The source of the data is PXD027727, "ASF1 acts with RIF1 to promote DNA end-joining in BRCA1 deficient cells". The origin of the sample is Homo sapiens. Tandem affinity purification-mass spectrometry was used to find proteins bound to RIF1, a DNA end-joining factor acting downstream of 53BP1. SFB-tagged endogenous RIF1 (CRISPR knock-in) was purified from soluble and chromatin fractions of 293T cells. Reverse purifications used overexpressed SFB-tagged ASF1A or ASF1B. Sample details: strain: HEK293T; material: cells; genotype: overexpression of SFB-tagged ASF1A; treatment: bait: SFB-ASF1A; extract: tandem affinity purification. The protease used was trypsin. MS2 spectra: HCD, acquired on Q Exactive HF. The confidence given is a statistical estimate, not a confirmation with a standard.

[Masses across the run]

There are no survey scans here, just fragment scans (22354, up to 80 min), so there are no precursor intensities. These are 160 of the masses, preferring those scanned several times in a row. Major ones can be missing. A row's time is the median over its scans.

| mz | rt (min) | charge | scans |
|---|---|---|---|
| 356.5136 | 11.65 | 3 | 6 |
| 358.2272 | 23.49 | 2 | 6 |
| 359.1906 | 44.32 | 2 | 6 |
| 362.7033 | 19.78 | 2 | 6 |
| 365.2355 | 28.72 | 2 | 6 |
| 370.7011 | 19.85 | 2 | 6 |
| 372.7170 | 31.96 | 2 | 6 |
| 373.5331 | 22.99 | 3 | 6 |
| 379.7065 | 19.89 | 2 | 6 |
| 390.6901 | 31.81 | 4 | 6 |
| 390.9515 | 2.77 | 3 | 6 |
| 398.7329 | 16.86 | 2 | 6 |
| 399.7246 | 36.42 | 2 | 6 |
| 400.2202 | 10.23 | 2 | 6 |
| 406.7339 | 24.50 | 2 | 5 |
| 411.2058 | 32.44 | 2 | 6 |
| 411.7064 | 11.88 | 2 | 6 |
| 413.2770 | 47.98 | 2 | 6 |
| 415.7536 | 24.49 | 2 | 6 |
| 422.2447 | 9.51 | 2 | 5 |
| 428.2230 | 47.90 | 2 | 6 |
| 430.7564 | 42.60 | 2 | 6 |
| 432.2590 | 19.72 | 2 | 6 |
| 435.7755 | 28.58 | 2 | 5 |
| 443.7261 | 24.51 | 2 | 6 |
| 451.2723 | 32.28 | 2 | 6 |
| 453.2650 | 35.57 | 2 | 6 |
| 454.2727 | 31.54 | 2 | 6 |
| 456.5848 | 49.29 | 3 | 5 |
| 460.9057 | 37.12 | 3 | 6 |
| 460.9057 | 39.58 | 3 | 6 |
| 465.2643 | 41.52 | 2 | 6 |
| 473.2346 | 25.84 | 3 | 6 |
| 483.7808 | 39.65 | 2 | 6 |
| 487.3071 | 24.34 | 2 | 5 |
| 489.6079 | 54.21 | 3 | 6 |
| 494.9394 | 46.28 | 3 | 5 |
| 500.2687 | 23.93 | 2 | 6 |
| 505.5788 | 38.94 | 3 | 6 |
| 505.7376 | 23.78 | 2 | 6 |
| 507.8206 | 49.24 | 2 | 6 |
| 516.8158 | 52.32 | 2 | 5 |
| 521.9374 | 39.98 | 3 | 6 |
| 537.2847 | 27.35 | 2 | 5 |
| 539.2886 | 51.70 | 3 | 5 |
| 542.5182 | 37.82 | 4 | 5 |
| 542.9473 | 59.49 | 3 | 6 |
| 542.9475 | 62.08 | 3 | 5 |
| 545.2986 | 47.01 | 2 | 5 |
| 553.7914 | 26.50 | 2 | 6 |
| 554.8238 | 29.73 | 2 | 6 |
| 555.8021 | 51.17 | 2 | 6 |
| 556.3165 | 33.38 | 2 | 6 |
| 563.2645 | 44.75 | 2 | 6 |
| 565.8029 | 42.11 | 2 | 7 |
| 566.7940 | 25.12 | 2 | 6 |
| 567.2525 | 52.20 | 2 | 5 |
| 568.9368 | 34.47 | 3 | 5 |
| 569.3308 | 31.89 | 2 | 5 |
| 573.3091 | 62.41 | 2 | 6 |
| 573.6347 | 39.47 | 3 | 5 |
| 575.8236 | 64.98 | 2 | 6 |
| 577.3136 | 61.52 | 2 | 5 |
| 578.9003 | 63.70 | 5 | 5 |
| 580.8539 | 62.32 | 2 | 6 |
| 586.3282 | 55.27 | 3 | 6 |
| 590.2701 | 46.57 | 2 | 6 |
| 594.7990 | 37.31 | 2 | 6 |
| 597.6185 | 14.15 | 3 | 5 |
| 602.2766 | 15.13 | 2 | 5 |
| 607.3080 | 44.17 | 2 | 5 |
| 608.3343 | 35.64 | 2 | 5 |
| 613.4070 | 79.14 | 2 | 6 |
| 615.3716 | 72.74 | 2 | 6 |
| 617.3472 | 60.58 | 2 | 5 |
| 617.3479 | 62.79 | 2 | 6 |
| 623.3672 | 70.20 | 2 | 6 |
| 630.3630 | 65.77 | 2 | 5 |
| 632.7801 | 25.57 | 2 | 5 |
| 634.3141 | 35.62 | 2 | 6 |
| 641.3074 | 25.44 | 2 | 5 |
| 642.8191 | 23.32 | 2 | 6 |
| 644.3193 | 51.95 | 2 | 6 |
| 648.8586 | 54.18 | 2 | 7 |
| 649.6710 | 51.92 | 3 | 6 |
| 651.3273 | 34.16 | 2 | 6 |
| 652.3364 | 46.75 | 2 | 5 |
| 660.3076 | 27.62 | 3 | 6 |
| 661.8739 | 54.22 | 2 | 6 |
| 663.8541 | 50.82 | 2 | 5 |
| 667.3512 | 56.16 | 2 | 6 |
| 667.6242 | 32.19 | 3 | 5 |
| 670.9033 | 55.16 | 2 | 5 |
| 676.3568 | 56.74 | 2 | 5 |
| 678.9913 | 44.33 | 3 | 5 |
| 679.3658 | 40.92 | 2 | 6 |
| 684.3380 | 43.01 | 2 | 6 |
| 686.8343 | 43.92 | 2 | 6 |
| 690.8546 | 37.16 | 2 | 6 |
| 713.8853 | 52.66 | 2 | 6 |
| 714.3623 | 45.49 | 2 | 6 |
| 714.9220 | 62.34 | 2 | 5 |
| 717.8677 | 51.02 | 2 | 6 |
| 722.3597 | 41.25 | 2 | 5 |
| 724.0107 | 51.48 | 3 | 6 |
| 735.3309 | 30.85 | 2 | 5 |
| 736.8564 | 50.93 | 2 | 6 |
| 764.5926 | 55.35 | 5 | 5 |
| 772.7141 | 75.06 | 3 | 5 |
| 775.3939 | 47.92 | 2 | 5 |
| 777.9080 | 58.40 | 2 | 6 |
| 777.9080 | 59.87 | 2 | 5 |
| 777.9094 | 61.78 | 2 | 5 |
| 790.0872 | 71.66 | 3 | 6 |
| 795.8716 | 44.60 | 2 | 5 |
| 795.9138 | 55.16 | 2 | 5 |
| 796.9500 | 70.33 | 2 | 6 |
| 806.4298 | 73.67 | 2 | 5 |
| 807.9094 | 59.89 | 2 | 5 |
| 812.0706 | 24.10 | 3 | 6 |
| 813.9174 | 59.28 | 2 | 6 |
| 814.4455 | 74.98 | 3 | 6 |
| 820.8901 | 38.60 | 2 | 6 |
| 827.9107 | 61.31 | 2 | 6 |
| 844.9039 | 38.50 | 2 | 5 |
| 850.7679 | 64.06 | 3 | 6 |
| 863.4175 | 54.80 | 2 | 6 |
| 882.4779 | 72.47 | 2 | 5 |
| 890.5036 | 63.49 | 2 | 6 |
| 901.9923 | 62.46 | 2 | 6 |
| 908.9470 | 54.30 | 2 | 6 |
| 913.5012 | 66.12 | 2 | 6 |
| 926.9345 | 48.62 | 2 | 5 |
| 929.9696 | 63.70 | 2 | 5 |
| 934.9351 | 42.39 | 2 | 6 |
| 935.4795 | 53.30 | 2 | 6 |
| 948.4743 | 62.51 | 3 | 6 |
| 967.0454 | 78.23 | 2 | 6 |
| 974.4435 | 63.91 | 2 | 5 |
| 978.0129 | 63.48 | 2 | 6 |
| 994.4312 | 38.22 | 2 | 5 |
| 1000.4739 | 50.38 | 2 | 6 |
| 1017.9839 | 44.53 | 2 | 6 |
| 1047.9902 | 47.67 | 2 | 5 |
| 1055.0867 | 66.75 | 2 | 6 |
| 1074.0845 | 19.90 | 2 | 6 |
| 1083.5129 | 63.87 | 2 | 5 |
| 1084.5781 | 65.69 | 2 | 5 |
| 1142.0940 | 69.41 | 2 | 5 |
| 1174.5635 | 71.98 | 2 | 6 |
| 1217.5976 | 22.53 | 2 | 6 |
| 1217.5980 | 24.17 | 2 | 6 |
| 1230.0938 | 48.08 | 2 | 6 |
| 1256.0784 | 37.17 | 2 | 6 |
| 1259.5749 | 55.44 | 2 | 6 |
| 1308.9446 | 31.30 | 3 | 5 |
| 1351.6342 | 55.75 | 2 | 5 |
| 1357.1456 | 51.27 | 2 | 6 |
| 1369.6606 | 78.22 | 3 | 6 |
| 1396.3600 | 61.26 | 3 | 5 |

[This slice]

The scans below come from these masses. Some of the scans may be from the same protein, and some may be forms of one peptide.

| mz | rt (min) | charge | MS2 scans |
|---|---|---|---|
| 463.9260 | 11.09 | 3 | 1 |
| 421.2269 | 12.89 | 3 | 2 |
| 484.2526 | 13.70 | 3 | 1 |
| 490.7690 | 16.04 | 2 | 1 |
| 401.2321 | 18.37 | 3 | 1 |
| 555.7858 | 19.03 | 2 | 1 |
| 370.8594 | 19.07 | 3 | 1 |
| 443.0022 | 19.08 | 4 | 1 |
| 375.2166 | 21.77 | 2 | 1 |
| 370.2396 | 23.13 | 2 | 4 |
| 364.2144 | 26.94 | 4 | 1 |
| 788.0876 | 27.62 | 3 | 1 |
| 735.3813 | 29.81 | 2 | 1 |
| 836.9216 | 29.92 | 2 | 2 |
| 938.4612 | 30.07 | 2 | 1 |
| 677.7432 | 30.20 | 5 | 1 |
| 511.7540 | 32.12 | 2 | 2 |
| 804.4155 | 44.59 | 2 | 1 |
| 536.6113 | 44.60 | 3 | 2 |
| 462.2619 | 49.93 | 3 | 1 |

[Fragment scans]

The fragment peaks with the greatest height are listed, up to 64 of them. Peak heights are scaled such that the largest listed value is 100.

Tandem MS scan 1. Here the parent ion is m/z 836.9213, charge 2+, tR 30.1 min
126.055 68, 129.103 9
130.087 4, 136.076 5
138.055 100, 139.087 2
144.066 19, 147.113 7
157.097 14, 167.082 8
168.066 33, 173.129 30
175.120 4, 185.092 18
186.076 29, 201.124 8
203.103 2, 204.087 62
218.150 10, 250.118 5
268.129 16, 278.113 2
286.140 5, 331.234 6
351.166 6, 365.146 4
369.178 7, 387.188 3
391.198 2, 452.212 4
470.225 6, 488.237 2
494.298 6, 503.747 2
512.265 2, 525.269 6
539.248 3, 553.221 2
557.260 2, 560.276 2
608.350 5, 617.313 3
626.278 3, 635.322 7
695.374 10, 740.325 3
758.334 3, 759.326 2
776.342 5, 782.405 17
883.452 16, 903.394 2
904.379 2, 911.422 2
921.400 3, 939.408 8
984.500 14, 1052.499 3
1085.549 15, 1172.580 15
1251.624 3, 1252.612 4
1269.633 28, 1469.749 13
Sequence: TVPSTTTSSNYLAK, carrying O-linked sugar of composition HexNAc1 (+203.079 Da) at an undetermined site
Confidence: probable, 90%
Other possibilities: nothing close
Source protein: Ubinuclein-2 (UBN2, Q6ZU65)
Peak assignments:
ion	m/z
y1-H2O	129.103
y1-NH3	130.087
immonium Y	136.076
oxonium HexNAc fragment	138.055
oxonium HexNAc fragment	144.066
y1	147.113
internal PS-CO	157.097
internal PS-H2O	167.082
oxonium HexNAc-2H2O	168.066
a2	173.129
internal PS	185.092
oxonium HexNAc-H2O	186.076
b2	201.124
internal TT	203.103
oxonium HexNAc	204.087
y2	218.150
internal NY-CO	250.118
internal PST-H2O	268.129
internal NY	278.113
internal PST	286.140
y3	331.234
internal SNY	365.146
internal PSTT	387.188
internal NYL	391.198
internal PSTTT	488.237
y4	494.298
y12(2+)	635.322
y6	695.374
y7	782.405
y8	883.452
y9	984.500
y10	1085.549
y11	1172.580
y12-H2O	1251.624
b12	1252.612
y12	1269.633
Y0	1469.749

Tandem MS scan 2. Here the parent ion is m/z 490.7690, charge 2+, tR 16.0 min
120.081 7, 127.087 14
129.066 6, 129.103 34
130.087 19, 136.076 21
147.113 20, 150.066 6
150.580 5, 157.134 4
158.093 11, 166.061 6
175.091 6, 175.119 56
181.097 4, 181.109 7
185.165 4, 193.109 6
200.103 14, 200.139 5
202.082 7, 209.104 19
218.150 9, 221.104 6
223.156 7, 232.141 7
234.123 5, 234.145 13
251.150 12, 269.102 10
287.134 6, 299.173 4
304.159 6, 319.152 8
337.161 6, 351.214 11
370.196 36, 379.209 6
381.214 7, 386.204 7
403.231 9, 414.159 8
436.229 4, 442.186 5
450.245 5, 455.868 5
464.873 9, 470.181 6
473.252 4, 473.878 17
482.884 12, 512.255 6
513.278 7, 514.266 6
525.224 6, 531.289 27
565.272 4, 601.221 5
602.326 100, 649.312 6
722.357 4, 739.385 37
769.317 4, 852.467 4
Sequence: GALHAQVER
Confidence: confident, 99%
Other possibilities: nothing close
Source protein: Myb-binding protein 1A (MYBBP1A, Q9BQG0)
Peak assignments:
ion	m/z
b2	129.066
y1-NH3	158.093
y1	175.119
internal HA-CO	181.109
internal AQ	200.103
internal HA	209.104
internal LH-CO	223.156
internal LH	251.150
y2-NH3	287.134
internal AQV	299.173
y2	304.159
internal HAQ	337.161
a4	351.214
y6(2+)	370.196
b4	379.209
y3-NH3	386.204
y3	403.231
internal HAQV	436.229
b5	450.245
y4-H2O	513.278
y4-NH3	514.266
y4	531.289
y5	602.326
y6-NH3	722.357
y6	739.385
y7	852.467

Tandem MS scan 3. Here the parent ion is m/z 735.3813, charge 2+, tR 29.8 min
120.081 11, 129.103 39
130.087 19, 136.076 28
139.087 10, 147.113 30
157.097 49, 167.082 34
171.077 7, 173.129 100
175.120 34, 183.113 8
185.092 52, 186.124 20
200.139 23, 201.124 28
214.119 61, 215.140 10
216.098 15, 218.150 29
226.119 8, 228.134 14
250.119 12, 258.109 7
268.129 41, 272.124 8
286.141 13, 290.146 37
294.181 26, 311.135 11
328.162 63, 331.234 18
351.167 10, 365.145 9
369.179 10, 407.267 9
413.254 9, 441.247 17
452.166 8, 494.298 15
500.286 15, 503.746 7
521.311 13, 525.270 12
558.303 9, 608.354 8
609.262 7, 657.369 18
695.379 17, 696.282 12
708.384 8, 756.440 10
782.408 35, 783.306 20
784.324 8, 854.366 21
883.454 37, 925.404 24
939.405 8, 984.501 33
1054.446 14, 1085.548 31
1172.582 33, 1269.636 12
Sequence: TVPSTTTSSNYLAK
Confidence: confident, 99%
Other possibilities: nothing close
Source protein: Ubinuclein-2 (UBN2, Q6ZU65)
Peak assignments:
ion	m/z
y1-H2O	129.103
y1-NH3	130.087
immonium Y	136.076
y1	147.113
a2	173.129
b2-H2O	183.113
y2-H2O	200.139
b2	201.124
y2	218.150
internal PST-H2O	268.129
internal PST	286.141
y3	331.234
internal SNY	365.145
y4	494.298
y6	695.379
y7	782.408
y8	883.454
y9	984.501
y10	1085.548
y11	1172.582
y12	1269.636
Probable co-eluting peptide: LSSQEAASSFGDDR, charge 2, m/z 735.33; its peaks: y1 175.120, y2 290.146, y5 609.262, y8 854.366, y9 925.404, y10 1054.446

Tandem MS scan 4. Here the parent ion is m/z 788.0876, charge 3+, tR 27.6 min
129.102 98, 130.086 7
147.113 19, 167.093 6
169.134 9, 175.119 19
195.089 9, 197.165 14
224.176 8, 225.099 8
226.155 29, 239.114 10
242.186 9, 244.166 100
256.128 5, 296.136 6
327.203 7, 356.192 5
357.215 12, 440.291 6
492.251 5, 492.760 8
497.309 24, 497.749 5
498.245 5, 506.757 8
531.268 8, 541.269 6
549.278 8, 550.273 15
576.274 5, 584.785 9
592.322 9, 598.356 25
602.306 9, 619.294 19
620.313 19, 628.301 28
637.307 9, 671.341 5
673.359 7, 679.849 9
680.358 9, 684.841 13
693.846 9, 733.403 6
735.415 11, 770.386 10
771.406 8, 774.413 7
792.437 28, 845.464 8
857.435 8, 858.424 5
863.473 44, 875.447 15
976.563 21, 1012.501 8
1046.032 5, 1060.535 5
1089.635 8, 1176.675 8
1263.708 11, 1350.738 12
Sequence: KLDSTQTTHSSSLIAGHTGPVPK
Confidence: confident, 99%
Other possibilities: nothing close
Source protein: Ubinuclein-2 (UBN2, Q6ZU65)
Peak assignments:
ion	m/z
y1-H2O	129.102
y1-NH3	130.086
y1	147.113
internal GH-CO	167.093
internal GH	195.089
b2-H2O	224.176
internal HS	225.099
y2-H2O	226.155
internal TH	239.114
b2	242.186
y2	244.166
internal TGP	256.128
internal GHT	296.136
b3	357.215
y4	440.291
y5	497.309
b9-H2O(2+)	497.749
b9-NH3(2+)	498.245
b9(2+)	506.757
b10-H2O(2+)	541.269
b10(2+)	550.273
b11-H2O(2+)	584.785
y6	598.356
b12-H2O(2+)	628.301
b12(2+)	637.307
b13-H2O(2+)	684.841
b13(2+)	693.846
y7	735.415
y8	792.437
b8-H2O	857.435
b8-NH3	858.424
y9	863.473
b8	875.447
y10	976.563
b9	1012.501
y11	1089.635
y12	1176.675
y13	1263.708
y14	1350.738

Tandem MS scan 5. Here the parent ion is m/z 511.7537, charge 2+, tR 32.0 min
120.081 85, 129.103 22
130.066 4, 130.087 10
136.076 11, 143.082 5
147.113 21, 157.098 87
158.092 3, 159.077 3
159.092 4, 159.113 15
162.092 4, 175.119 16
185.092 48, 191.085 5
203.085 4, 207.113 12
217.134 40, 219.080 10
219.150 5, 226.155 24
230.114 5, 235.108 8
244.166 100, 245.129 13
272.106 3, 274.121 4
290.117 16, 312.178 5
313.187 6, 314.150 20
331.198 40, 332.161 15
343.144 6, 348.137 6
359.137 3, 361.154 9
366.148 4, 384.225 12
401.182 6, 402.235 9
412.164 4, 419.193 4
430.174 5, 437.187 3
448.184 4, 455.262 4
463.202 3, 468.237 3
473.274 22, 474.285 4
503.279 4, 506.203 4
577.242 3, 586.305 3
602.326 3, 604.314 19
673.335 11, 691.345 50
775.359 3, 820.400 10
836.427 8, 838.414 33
Sequence: SPFSMAASPK
Confidence: confident, 99%
Other possibilities: nothing close
Source protein: Ubinuclein-2 (UBN2, Q6ZU65)
Peak assignments:
ion	m/z
immonium F	120.081
y1-H2O	129.103
y1-NH3	130.087
internal AA	143.082
y1	147.113
a2	157.098
internal AS	159.077
b2	185.092
internal SM-CO	191.085
internal MA	203.085
internal FS-CO	207.113
internal PF-CO	217.134
internal SM	219.080
y2-H2O	226.155
internal AAS	230.114
internal FS	235.108
y2	244.166
internal PF	245.129
internal SMA-H2O	272.106
internal MAA	274.121
internal SMA	290.117
y3-H2O	313.187
b3-H2O	314.150
y3	331.198
b3	332.161
internal FSM-H2O	348.137
internal SMAA	361.154
internal FSM	366.148
y4-H2O	384.225
b4-H2O	401.182
y4	402.235
b4	419.193
internal FSMA	437.187
y5-H2O	455.262
internal PFSM	463.202
y9(2+)	468.237
y5	473.274
y6-H2O	586.305
y6	604.314
y7-H2O	673.335
y7	691.345
y8-H2O	820.400
y8	838.414

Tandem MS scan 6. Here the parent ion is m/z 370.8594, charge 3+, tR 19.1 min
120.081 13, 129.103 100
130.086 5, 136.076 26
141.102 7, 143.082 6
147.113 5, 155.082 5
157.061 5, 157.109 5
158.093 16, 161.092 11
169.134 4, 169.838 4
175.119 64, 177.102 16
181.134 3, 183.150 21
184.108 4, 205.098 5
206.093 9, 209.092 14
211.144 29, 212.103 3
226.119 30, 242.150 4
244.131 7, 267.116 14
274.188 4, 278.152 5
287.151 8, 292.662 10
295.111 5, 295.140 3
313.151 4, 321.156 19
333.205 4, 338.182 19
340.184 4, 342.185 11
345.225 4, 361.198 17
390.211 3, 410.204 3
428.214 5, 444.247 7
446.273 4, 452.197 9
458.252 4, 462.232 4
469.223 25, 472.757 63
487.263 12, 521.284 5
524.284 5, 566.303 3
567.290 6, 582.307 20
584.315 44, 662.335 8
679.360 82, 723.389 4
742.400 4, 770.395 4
Sequence: TSDKPLMYR
Confidence: confident, 99%
Other possibilities: nothing close
Source protein: Ubinuclein-2 (UBN2, Q6ZU65)
Peak assignments:
ion	m/z
immonium Y	136.076
y1-H2O	157.109
y1-NH3	158.093
a2	161.092
y1	175.119
y2-NH3	321.156
y2	338.182
y5(2+)	340.184
internal PLM	342.185
internal SDKP	428.214
y3-NH3	452.197
y3	469.223
y4	582.307
y5-NH3	662.335
y5	679.360
Probable co-eluting peptide: APGFRPPSQR, charge 3, m/z 371.54; its peaks: b3 226.119, y3 390.211, y4 487.263, y5 584.315

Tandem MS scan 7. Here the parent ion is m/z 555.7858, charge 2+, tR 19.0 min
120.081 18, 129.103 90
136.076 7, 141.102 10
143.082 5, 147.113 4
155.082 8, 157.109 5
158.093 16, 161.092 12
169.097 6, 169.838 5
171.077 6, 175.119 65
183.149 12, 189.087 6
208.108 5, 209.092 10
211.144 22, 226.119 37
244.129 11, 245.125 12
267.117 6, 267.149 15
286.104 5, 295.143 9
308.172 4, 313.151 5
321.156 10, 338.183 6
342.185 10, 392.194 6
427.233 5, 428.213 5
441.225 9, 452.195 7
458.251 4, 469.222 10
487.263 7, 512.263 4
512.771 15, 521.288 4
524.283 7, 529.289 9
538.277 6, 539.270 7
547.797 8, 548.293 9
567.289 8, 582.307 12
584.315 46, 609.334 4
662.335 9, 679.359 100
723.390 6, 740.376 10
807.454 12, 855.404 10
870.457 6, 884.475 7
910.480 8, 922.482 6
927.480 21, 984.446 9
Same neutral mass as scan 6, at another charge and at about the same time. Shared peaks include that scan's y1, y2, y3, y4 and y5.
Sequence: TSDKPLMYR
Confidence: confident, 99%
Other possibilities: nothing close
Source protein: Ubinuclein-2 (UBN2, Q6ZU65)
Peak assignments:
ion	m/z
immonium Y	136.076
y1-H2O	157.109
y1-NH3	158.093
a2	161.092
b2-H2O	171.077
y1	175.119
b2	189.087
b3-H2O	286.104
y2-NH3	321.156
y2	338.183
internal PLM	342.185
internal SDKP	428.213
y3-NH3	452.195
y3	469.222
y4	582.307
y5-NH3	662.335
y5	679.359
y6	807.454
y7	922.482

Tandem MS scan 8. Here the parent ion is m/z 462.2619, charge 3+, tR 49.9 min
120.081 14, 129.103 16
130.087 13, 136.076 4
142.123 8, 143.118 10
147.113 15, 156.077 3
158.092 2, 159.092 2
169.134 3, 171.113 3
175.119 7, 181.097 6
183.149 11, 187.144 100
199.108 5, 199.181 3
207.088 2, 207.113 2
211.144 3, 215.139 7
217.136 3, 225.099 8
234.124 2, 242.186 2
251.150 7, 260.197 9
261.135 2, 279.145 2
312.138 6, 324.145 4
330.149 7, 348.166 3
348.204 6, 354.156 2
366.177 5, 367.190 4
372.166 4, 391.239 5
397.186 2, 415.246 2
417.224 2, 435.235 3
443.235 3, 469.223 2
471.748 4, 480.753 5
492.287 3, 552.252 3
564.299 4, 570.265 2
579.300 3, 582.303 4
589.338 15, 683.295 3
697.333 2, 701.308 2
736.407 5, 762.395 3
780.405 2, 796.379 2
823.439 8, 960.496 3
Sequence: TLPLHSFPTMLK
Confidence: confident, 99%
Other possibilities: nothing close
Source protein: Ubinuclein-2 (UBN2, Q6ZU65)
Peak assignments:
ion	m/z
immonium F	120.081
y1-H2O	129.103
y1-NH3	130.087
y1	147.113
internal PT-CO	171.113
internal PT-H2O	181.097
internal LP-CO	183.149
a2	187.144
internal PT	199.108
internal HS-H2O	207.088
internal LP	211.144
b2	215.139
internal HS	225.099
y2-H2O	242.186
internal LH	251.150
y2	260.197
internal PTM-H2O	312.138
internal PTM	330.149
internal PLH	348.204
internal HSF-H2O	354.156
internal HSF	372.166
y3	391.239
internal PLHS	435.235
internal PTML	443.235
internal HSFP	469.223
y8-H2O(2+)	471.748
y8(2+)	480.753
y4	492.287
internal PLHSF	582.303
y5	589.338
y6	736.407
y7	823.439
y8	960.496

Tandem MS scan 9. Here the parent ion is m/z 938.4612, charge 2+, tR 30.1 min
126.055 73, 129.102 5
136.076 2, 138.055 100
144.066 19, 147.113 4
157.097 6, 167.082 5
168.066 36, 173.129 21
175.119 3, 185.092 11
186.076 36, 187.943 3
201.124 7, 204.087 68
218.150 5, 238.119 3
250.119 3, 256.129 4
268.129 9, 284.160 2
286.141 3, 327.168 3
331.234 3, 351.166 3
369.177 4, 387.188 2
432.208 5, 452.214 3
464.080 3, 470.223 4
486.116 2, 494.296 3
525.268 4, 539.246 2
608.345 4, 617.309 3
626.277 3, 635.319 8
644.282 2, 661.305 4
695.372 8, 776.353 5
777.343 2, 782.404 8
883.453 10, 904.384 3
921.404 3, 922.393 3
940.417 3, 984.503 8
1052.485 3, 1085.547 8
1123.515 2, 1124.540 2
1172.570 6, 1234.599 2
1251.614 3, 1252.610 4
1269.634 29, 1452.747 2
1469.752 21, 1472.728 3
Sequence: TVPSTTTSSNYLAK and O-linked sugar of composition HexNAc2 (+406.159 Da), position not fixed by the fragments
Confidence: probable, 90%
Other possibilities: nothing close
Source protein: Ubinuclein-2 (UBN2, Q6ZU65)
Peak assignments:
ion	m/z
y1-H2O	129.102
immonium Y	136.076
oxonium HexNAc fragment	138.055
oxonium HexNAc fragment	144.066
y1	147.113
internal PS-CO	157.097
internal PS-H2O	167.082
oxonium HexNAc-2H2O	168.066
a2	173.129
internal PS	185.092
oxonium HexNAc-H2O	186.076
b2	201.124
oxonium HexNAc	204.087
y2	218.150
internal PST-H2O	268.129
internal VPS	284.160
internal PST	286.141
y3	331.234
internal PSTT	387.188
y4	494.296
y5	608.345
y12(2+)	635.319
y6	695.372
y7	782.404
y8	883.453
y9	984.503
y10	1085.547
y11	1172.570
b12-H2O	1234.599
y12-H2O	1251.614
b12	1252.610
y12	1269.634
Y0	1469.752

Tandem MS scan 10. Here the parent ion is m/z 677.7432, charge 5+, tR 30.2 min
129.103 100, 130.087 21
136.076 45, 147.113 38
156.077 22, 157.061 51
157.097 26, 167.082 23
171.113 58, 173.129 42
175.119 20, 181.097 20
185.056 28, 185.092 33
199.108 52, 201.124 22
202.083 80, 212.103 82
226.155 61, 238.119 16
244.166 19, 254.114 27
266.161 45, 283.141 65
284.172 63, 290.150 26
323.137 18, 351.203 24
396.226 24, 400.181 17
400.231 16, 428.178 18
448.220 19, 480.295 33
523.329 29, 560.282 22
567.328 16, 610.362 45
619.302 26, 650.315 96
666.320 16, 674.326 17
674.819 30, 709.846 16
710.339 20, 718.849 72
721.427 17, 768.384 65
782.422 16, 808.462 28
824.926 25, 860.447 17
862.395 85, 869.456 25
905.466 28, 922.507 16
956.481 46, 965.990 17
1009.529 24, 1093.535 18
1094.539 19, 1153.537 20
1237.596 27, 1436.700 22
Sequence: SNPTPKPTVSPSSSSPNALVAQGSHSSTNSPVHK
Confidence: confident, 99%
Other possibilities: nothing close
Source protein: Ubinuclein-2 (UBN2, Q6ZU65)
Peak assignments:
ion	m/z
y1-H2O	129.103
y1-NH3	130.087
y1	147.113
b2-NH3	185.056
b2	202.083
y2-H2O	266.161
internal PNA	283.141
y2	284.172
internal PNAL	396.226
b4	400.181
y4	480.295
internal PKPTV	523.329
y5	567.328
y12(2+)	619.302
y13-NH3(2+)	674.819
y14-H2O(2+)	709.846
y14-NH3(2+)	710.339
y14(2+)	718.849
y15(2+)	768.384
y7	782.422
y16(2+)	824.926
y17(2+)	860.447
y8	869.456
b9-NH3	905.466
b9	922.507
y9	956.481
y19(2+)	965.990
b10	1009.529
y10	1093.535
b23-NH3(2+)	1094.539
y12	1237.596
y14	1436.700

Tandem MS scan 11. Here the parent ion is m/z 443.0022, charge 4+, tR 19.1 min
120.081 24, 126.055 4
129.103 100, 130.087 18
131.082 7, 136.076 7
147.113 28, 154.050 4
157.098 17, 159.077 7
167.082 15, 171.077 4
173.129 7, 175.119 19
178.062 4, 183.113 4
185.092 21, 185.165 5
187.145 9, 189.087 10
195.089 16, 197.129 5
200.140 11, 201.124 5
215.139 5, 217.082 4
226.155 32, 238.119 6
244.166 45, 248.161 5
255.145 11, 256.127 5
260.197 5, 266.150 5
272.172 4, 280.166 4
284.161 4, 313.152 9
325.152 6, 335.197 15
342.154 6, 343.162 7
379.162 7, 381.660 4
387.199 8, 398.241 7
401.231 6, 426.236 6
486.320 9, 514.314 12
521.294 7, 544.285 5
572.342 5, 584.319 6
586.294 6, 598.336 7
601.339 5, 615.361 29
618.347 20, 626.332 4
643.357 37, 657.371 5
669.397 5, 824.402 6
Sequence: PSASPKPSLSAKPSVSTK
Confidence: confident, 99%
Other possibilities: nothing close
Source protein: Ubinuclein-2 (UBN2, Q6ZU65)
Peak assignments:
ion	m/z
y1-H2O	129.103
y1-NH3	130.087
y1	147.113
a2	157.098
b2-H2O	167.082
b2	185.092
b3-H2O	238.119
y2	248.161
b3	256.127
internal PSV-H2O	266.150
internal PSV	284.161
b4-H2O	325.152
y3	335.197
b4	343.162
y12(3+)	401.231
y5	521.294
y12(2+)	601.339
y6	618.347

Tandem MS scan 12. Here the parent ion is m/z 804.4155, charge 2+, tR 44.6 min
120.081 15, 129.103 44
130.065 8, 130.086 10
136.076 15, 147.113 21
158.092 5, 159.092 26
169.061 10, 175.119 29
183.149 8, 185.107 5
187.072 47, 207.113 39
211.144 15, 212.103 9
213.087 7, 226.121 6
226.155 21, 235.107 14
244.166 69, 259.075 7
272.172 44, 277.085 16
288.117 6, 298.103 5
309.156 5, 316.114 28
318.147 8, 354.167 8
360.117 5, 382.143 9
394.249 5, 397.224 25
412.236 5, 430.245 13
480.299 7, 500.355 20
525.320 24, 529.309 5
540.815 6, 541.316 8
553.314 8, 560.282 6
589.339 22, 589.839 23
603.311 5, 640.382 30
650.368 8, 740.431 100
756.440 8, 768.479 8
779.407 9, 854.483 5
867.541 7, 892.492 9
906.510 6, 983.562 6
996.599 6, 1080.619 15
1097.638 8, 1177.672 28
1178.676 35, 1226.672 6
Sequence: SFM[Oxidation]ETEVKPLWPK
Confidence: confident, 99%
Other possibilities: nothing close
Source protein: Ubinuclein-2 (UBN2, Q6ZU65)
Peak assignments:
ion	m/z
immonium F	120.081
y1-H2O	129.103
y1-NH3	130.086
y1	147.113
immonium W	159.092
a2	207.113
y2-H2O	226.155
b2	235.107
y2	244.166
b3-CH4SO	318.147
b3	382.143
internal PLW	397.224
y3-H2O	412.236
y3	430.245
y4-H2O	525.320
y9-NH3(2+)	540.815
y9-NH3(2+) M+1	541.316
y5	640.382
y6	768.479
y7	867.541
y8	996.599
y9-NH3	1080.619
y9	1097.638
y10	1226.672

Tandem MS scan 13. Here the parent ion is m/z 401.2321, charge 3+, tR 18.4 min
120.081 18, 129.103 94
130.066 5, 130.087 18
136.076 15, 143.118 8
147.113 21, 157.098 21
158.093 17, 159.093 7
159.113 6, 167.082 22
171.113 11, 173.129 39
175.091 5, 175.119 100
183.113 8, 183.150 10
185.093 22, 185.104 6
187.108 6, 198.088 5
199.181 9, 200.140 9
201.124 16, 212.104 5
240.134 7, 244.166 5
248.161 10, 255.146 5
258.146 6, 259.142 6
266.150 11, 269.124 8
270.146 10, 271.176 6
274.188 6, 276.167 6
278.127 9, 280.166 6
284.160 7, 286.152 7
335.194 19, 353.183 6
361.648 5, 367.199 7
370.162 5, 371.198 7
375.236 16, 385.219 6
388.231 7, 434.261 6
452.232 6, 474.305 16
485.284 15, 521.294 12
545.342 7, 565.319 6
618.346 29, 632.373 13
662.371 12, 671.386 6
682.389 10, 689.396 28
Compared with scan 11, this peptide measures about 567.31 Da lighter. Shared peaks include scan 11's b2, y1, y2, y3, y5 and y6.
Sequence: PSLSAKPSVSTK
Confidence: confident, 99%
Other possibilities: nothing close
Source protein: Ubinuclein-2 (UBN2, Q6ZU65)
Peak assignments:
ion	m/z
y1-H2O	129.103
y1-NH3	130.087
y1	147.113
a2	157.098
y3-H2O(2+)	159.093
b2-H2O	167.082
b2	185.093
y2	248.161
b3-H2O	280.166
b6-NH3(2+)	284.160
y3	335.194
b4-H2O	367.199
y4	434.261
y5	521.294
y6	618.346

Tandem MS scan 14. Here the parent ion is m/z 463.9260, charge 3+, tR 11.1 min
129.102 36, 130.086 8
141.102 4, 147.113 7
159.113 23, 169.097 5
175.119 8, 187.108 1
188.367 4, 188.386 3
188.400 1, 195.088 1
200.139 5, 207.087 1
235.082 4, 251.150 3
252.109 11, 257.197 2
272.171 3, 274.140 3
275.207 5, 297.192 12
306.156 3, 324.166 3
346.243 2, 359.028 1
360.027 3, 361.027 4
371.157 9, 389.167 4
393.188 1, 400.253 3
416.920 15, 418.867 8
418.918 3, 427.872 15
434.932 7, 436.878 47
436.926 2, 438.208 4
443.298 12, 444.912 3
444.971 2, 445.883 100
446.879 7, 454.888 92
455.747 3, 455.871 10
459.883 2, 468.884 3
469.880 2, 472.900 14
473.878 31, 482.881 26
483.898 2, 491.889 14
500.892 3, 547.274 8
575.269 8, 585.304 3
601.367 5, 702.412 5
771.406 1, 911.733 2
Sequence: SVHNHLTSAPAKK
Confidence: probable, 90%
Other possibilities: nothing close
Source protein: Ubinuclein-2 (UBN2, Q6ZU65)
Peak assignments:
ion	m/z
y1-H2O	129.102
y1-NH3	130.086
y1	147.113
a2	159.113
b2-H2O	169.097
b2	187.108
y2-H2O	257.197
y2	275.207
b3-H2O	306.156
b3	324.166
y3	346.243
b4	438.208
y4	443.298
a5	547.274
b5	575.269
y6	601.367
y7	702.412

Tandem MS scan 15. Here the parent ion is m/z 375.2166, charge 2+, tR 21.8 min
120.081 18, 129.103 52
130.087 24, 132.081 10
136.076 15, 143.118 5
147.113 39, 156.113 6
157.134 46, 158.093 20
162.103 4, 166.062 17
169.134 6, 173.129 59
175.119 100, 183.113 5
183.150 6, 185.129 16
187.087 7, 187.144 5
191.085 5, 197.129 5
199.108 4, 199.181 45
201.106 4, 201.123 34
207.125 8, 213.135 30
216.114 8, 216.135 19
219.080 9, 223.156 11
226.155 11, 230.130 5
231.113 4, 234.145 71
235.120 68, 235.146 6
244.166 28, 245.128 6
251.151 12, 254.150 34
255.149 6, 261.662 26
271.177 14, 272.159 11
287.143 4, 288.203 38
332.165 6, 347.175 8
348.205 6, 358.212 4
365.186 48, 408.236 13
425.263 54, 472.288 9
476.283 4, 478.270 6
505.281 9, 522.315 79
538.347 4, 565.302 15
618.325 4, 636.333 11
Sequence: LASIMSK
Confidence: confident, 99%
Other possibilities: nothing close
Source protein: Ubinuclein-2 (UBN2, Q6ZU65)
Peak assignments:
ion	m/z
y1-H2O	129.103
y1-NH3	130.087
y1	147.113
a2	157.134
b2	185.129
y2-H2O	216.135
y2	234.145
a3	244.166
b3-H2O	254.150
b3	272.159
internal SIM	332.165
y3-H2O	347.175
y3	365.186
y4	478.270
y5	565.302
y6-H2O	618.325
y6	636.333

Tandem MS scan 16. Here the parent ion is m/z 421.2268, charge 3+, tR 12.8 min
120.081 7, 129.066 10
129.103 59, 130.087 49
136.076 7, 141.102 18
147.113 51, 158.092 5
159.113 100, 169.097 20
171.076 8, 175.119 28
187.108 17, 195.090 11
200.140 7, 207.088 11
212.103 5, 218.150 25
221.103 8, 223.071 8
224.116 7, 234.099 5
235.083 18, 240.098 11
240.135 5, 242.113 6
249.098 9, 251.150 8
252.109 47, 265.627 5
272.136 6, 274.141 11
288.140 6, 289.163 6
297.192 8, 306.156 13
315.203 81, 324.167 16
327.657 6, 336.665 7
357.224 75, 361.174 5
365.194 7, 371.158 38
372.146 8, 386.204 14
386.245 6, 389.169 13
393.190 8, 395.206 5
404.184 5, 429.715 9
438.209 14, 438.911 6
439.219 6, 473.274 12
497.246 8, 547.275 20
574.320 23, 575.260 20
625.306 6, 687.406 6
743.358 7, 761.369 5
Compared with scan 14, the neutral mass is about 128.10 Da lighter. The peaks in common include that scan's b2, b3, b4, b5 and y1. Moved by the same mass: that scan's y3 to 218.150 (y2 here), y4 to 315.203 (y3 here), y6 to 473.274 (y5 here), y7 to 574.320 (y6 here).
Sequence: SVHNHLTSAPAK
Confidence: confident, 99%
Other possibilities: nothing close
Source protein: Ubinuclein-2 (UBN2, Q6ZU65)
Peak assignments:
ion	m/z
y1-H2O	129.103
y1-NH3	130.087
y1	147.113
a2	159.113
b2-H2O	169.097
b2	187.108
y2-H2O	200.140
y2	218.150
internal HN-CO	224.116
internal APA	240.135
internal HL	251.150
internal HN	252.109
b5(2+)	288.140
y3-H2O	297.192
b3-H2O	306.156
y3	315.203
b3	324.167
internal NHL	365.194
b7-H2O(2+)	386.204
y4	386.245
internal HNH	389.169
b7(2+)	395.206
b8-H2O(2+)	429.715
b4	438.209
y5	473.274
a5	547.275
y6	574.320
b5	575.260
y7	687.406

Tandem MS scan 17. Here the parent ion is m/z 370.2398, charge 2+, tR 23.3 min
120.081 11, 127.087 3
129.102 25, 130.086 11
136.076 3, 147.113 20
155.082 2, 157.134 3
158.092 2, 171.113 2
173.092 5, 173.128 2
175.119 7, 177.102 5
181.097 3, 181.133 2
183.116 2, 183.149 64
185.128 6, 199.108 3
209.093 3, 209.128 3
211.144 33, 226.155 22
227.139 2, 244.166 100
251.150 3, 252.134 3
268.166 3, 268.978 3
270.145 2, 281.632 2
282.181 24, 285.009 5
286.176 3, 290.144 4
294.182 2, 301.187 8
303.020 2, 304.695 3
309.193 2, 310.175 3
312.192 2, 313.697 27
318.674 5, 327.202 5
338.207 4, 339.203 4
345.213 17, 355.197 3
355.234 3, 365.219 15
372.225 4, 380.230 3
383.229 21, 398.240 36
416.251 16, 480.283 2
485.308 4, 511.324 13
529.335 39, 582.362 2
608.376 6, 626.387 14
Sequence: LPLATPK
Confidence: confident, 99%
Other possibilities: nothing close
Source protein: Ubinuclein-2 (UBN2, Q6ZU65)
Peak assignments:
ion	m/z
y1-H2O	129.102
y1-NH3	130.086
y1	147.113
internal AT-H2O	155.082
internal LA-CO	157.134
internal TP-CO	171.113
internal AT	173.092
internal TP-H2O	181.097
a2	183.149
internal LA	185.128
internal TP	199.108
b2	211.144
y2-H2O	226.155
y2-NH3	227.139
y2	244.166
internal ATP-H2O	252.134
internal LAT-H2O	268.166
internal ATP	270.145
internal PLA	282.181
internal LAT	286.176
y6-H2O(2+)	304.695
y6(2+)	313.697
y3-H2O	327.202
y3	345.213
internal PLAT	383.229
y4-H2O	398.240
y4	416.251
internal PLATP	480.283
y5-H2O	511.324
y5	529.335
y6-H2O	608.376
y6	626.387

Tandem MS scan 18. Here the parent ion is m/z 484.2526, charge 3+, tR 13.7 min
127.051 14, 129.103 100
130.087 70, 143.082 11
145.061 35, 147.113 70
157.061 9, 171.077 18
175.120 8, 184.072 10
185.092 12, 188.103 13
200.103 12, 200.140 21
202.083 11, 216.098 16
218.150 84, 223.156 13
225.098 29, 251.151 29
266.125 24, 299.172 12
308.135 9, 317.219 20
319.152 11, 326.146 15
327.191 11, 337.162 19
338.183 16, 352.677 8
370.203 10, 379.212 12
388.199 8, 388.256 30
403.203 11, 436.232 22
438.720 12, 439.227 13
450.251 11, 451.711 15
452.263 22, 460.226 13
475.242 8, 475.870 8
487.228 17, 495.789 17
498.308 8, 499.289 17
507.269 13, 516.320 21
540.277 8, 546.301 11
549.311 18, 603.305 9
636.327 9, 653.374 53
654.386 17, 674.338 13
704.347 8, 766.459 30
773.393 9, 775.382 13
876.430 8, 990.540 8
Sequence: GSNTTSHLHQAVAK
Confidence: confident, 99%
Other possibilities: nothing close
Source protein: Cytochrome b-c1 complex subunit 2, mitochondrial (UQCRC2, P22695)
Peak assignments:
ion	m/z
b2-H2O	127.051
y1-H2O	129.103
y1-NH3	130.087
b2	145.061
y1	147.113
internal SN-H2O	184.072
internal NT-CO	188.103
internal QA	200.103
y2-H2O	200.140
internal SN	202.083
internal NT	216.098
y2	218.150
internal HL-CO	223.156
internal SH	225.098
internal HL	251.151
internal HQ	266.125
internal QAV	299.172
internal TSH-H2O	308.135
y3	317.219
internal TSH	326.146
y6(2+)	327.191
internal HQA	337.162
internal SHL	338.183
internal LHQ	379.212
y4	388.256
y12(3+)	436.232
internal TSHL	439.227
y8(2+)	452.263
internal SHLH	475.242
y5-NH3	499.289
y5	516.320
y10(2+)	546.301
y6	653.374
y7	766.459
y9	990.540

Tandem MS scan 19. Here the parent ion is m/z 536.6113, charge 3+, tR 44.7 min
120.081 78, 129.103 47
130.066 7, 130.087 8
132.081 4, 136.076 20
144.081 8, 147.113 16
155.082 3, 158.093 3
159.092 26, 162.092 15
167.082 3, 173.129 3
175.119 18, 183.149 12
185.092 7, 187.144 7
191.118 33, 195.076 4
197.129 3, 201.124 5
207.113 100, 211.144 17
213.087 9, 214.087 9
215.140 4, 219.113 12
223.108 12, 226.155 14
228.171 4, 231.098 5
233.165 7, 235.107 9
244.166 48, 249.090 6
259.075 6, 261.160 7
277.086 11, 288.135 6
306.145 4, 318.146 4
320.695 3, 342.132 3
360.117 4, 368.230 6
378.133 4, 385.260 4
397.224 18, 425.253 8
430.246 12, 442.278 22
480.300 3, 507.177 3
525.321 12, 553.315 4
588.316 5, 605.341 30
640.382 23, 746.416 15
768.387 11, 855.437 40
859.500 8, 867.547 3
The same neutral mass as scan 12, in a different charge state and at about the same time. Recurring here: that scan's b2, y1, y2, y3, y5 and y7.
Sequence: SFM[Oxidation]ETEVKPLWPK
Confidence: confident, 99%
Other possibilities: nothing close
Source protein: Ubinuclein-2 (UBN2, Q6ZU65)
Peak assignments:
ion	m/z
immonium F	120.081
y1-H2O	129.103
y1-NH3	130.087
y1	147.113
immonium W	159.092
internal PL-CO	183.149
a2	207.113
internal PL	211.144
internal ET-H2O	213.087
y2-H2O	226.155
internal VK	228.171
internal ET	231.098
b2	235.107
y2	244.166
internal M[Oxidation]E-CO	249.090
internal M[Oxidation]E-H2O	259.075
internal M[Oxidation]E	277.086
b3-CH4SO	318.146
y5(2+)	320.695
internal M[Oxidation]ET	378.133
internal PLW	397.224
y3	430.246
internal M[Oxidation]ETE	507.177
y4-H2O	525.321
y5	640.382
y7	867.547

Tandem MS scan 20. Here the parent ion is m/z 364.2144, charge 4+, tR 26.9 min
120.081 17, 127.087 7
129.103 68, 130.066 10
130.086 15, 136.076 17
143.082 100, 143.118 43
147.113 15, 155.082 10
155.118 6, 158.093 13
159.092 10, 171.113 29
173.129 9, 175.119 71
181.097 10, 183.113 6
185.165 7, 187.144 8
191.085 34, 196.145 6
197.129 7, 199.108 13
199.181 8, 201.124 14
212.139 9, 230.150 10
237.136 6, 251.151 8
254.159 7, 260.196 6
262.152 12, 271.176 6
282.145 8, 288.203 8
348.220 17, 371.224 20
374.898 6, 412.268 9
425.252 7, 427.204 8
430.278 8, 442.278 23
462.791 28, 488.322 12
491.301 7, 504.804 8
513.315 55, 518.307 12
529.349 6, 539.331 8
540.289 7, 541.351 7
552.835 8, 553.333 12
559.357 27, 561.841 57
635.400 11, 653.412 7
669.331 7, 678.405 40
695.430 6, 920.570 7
Sequence: ISMPTTKPRPGLR
Confidence: confident, 99%
Other possibilities: nothing close
Source protein: Ubinuclein-2 (UBN2, Q6ZU65)
Peak assignments:
ion	m/z
y1-NH3	158.093
a2	173.129
y1	175.119
b2-H2O	183.113
b2	201.124
y2-NH3	271.176
y2	288.203
y6(2+)	348.220
y10(3+)	374.898
y7(2+)	412.268
y4-NH3	425.252
y4	442.278
y8(2+)	462.791
y9-NH3(2+)	504.804
y9(2+)	513.315
y10-H2O(2+)	552.835
y10-NH3(2+)	553.333
y10(2+)	561.841
y6-NH3	678.405
y6	695.430

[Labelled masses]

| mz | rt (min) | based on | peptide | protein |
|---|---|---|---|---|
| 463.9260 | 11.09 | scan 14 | SVHNHLTSAPAKK | UBN2 |
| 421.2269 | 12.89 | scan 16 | SVHNHLTSAPAK | UBN2 |
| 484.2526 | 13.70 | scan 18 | GSNTTSHLHQAVAK | UQCRC2 |
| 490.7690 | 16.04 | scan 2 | GALHAQVER | MYBBP1A |
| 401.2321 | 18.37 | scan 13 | PSLSAKPSVSTK | UBN2 |
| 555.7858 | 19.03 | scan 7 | TSDKPLMYR | UBN2 |
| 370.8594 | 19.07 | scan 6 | TSDKPLMYR | UBN2 |
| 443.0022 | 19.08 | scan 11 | PSASPKPSLSAKPSVSTK | UBN2 |
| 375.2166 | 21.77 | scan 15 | LASIMSK | UBN2 |
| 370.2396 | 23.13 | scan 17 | LPLATPK | UBN2 |
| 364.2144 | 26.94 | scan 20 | ISMPTTKPRPGLR | UBN2 |
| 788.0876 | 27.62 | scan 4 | KLDSTQTTHSSSLIAGHTGPVPK | UBN2 |
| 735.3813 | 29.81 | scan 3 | TVPSTTTSSNYLAK | UBN2 |
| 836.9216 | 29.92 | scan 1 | TVPSTTTSSNYLAK + O-linked sugar of composition HexNAc1 (+203.079 Da) (site open) | UBN2 |
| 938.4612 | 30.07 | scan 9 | TVPSTTTSSNYLAK plus O-linked sugar of composition HexNAc2 (+406.159 Da), site not determined | UBN2 |
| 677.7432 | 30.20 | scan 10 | SNPTPKPTVSPSSSSPNALVAQGSHSSTNSPVHK | UBN2 |
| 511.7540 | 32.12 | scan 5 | SPFSMAASPK | UBN2 |
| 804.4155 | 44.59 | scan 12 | SFM[Oxidation]ETEVKPLWPK | UBN2 |
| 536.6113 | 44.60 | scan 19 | SFM[Oxidation]ETEVKPLWPK | UBN2 |
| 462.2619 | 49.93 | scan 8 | TLPLHSFPTMLK | UBN2 |

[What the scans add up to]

- Scans 1, 3, 4, 5, 6, 7, 8, 9, 10, 11, 12, 13, 14, 15, 16, 17, 19 and 20: 14 peptides of Ubinuclein-2 (UBN2, Q6ZU65). These scans cover residues 640-652, 666-678, 695-706, 790-802, 806-842, 973-981, 1003-1016, 1029-1038, 1057-1074 and 1079-1112 of its 1347 residues.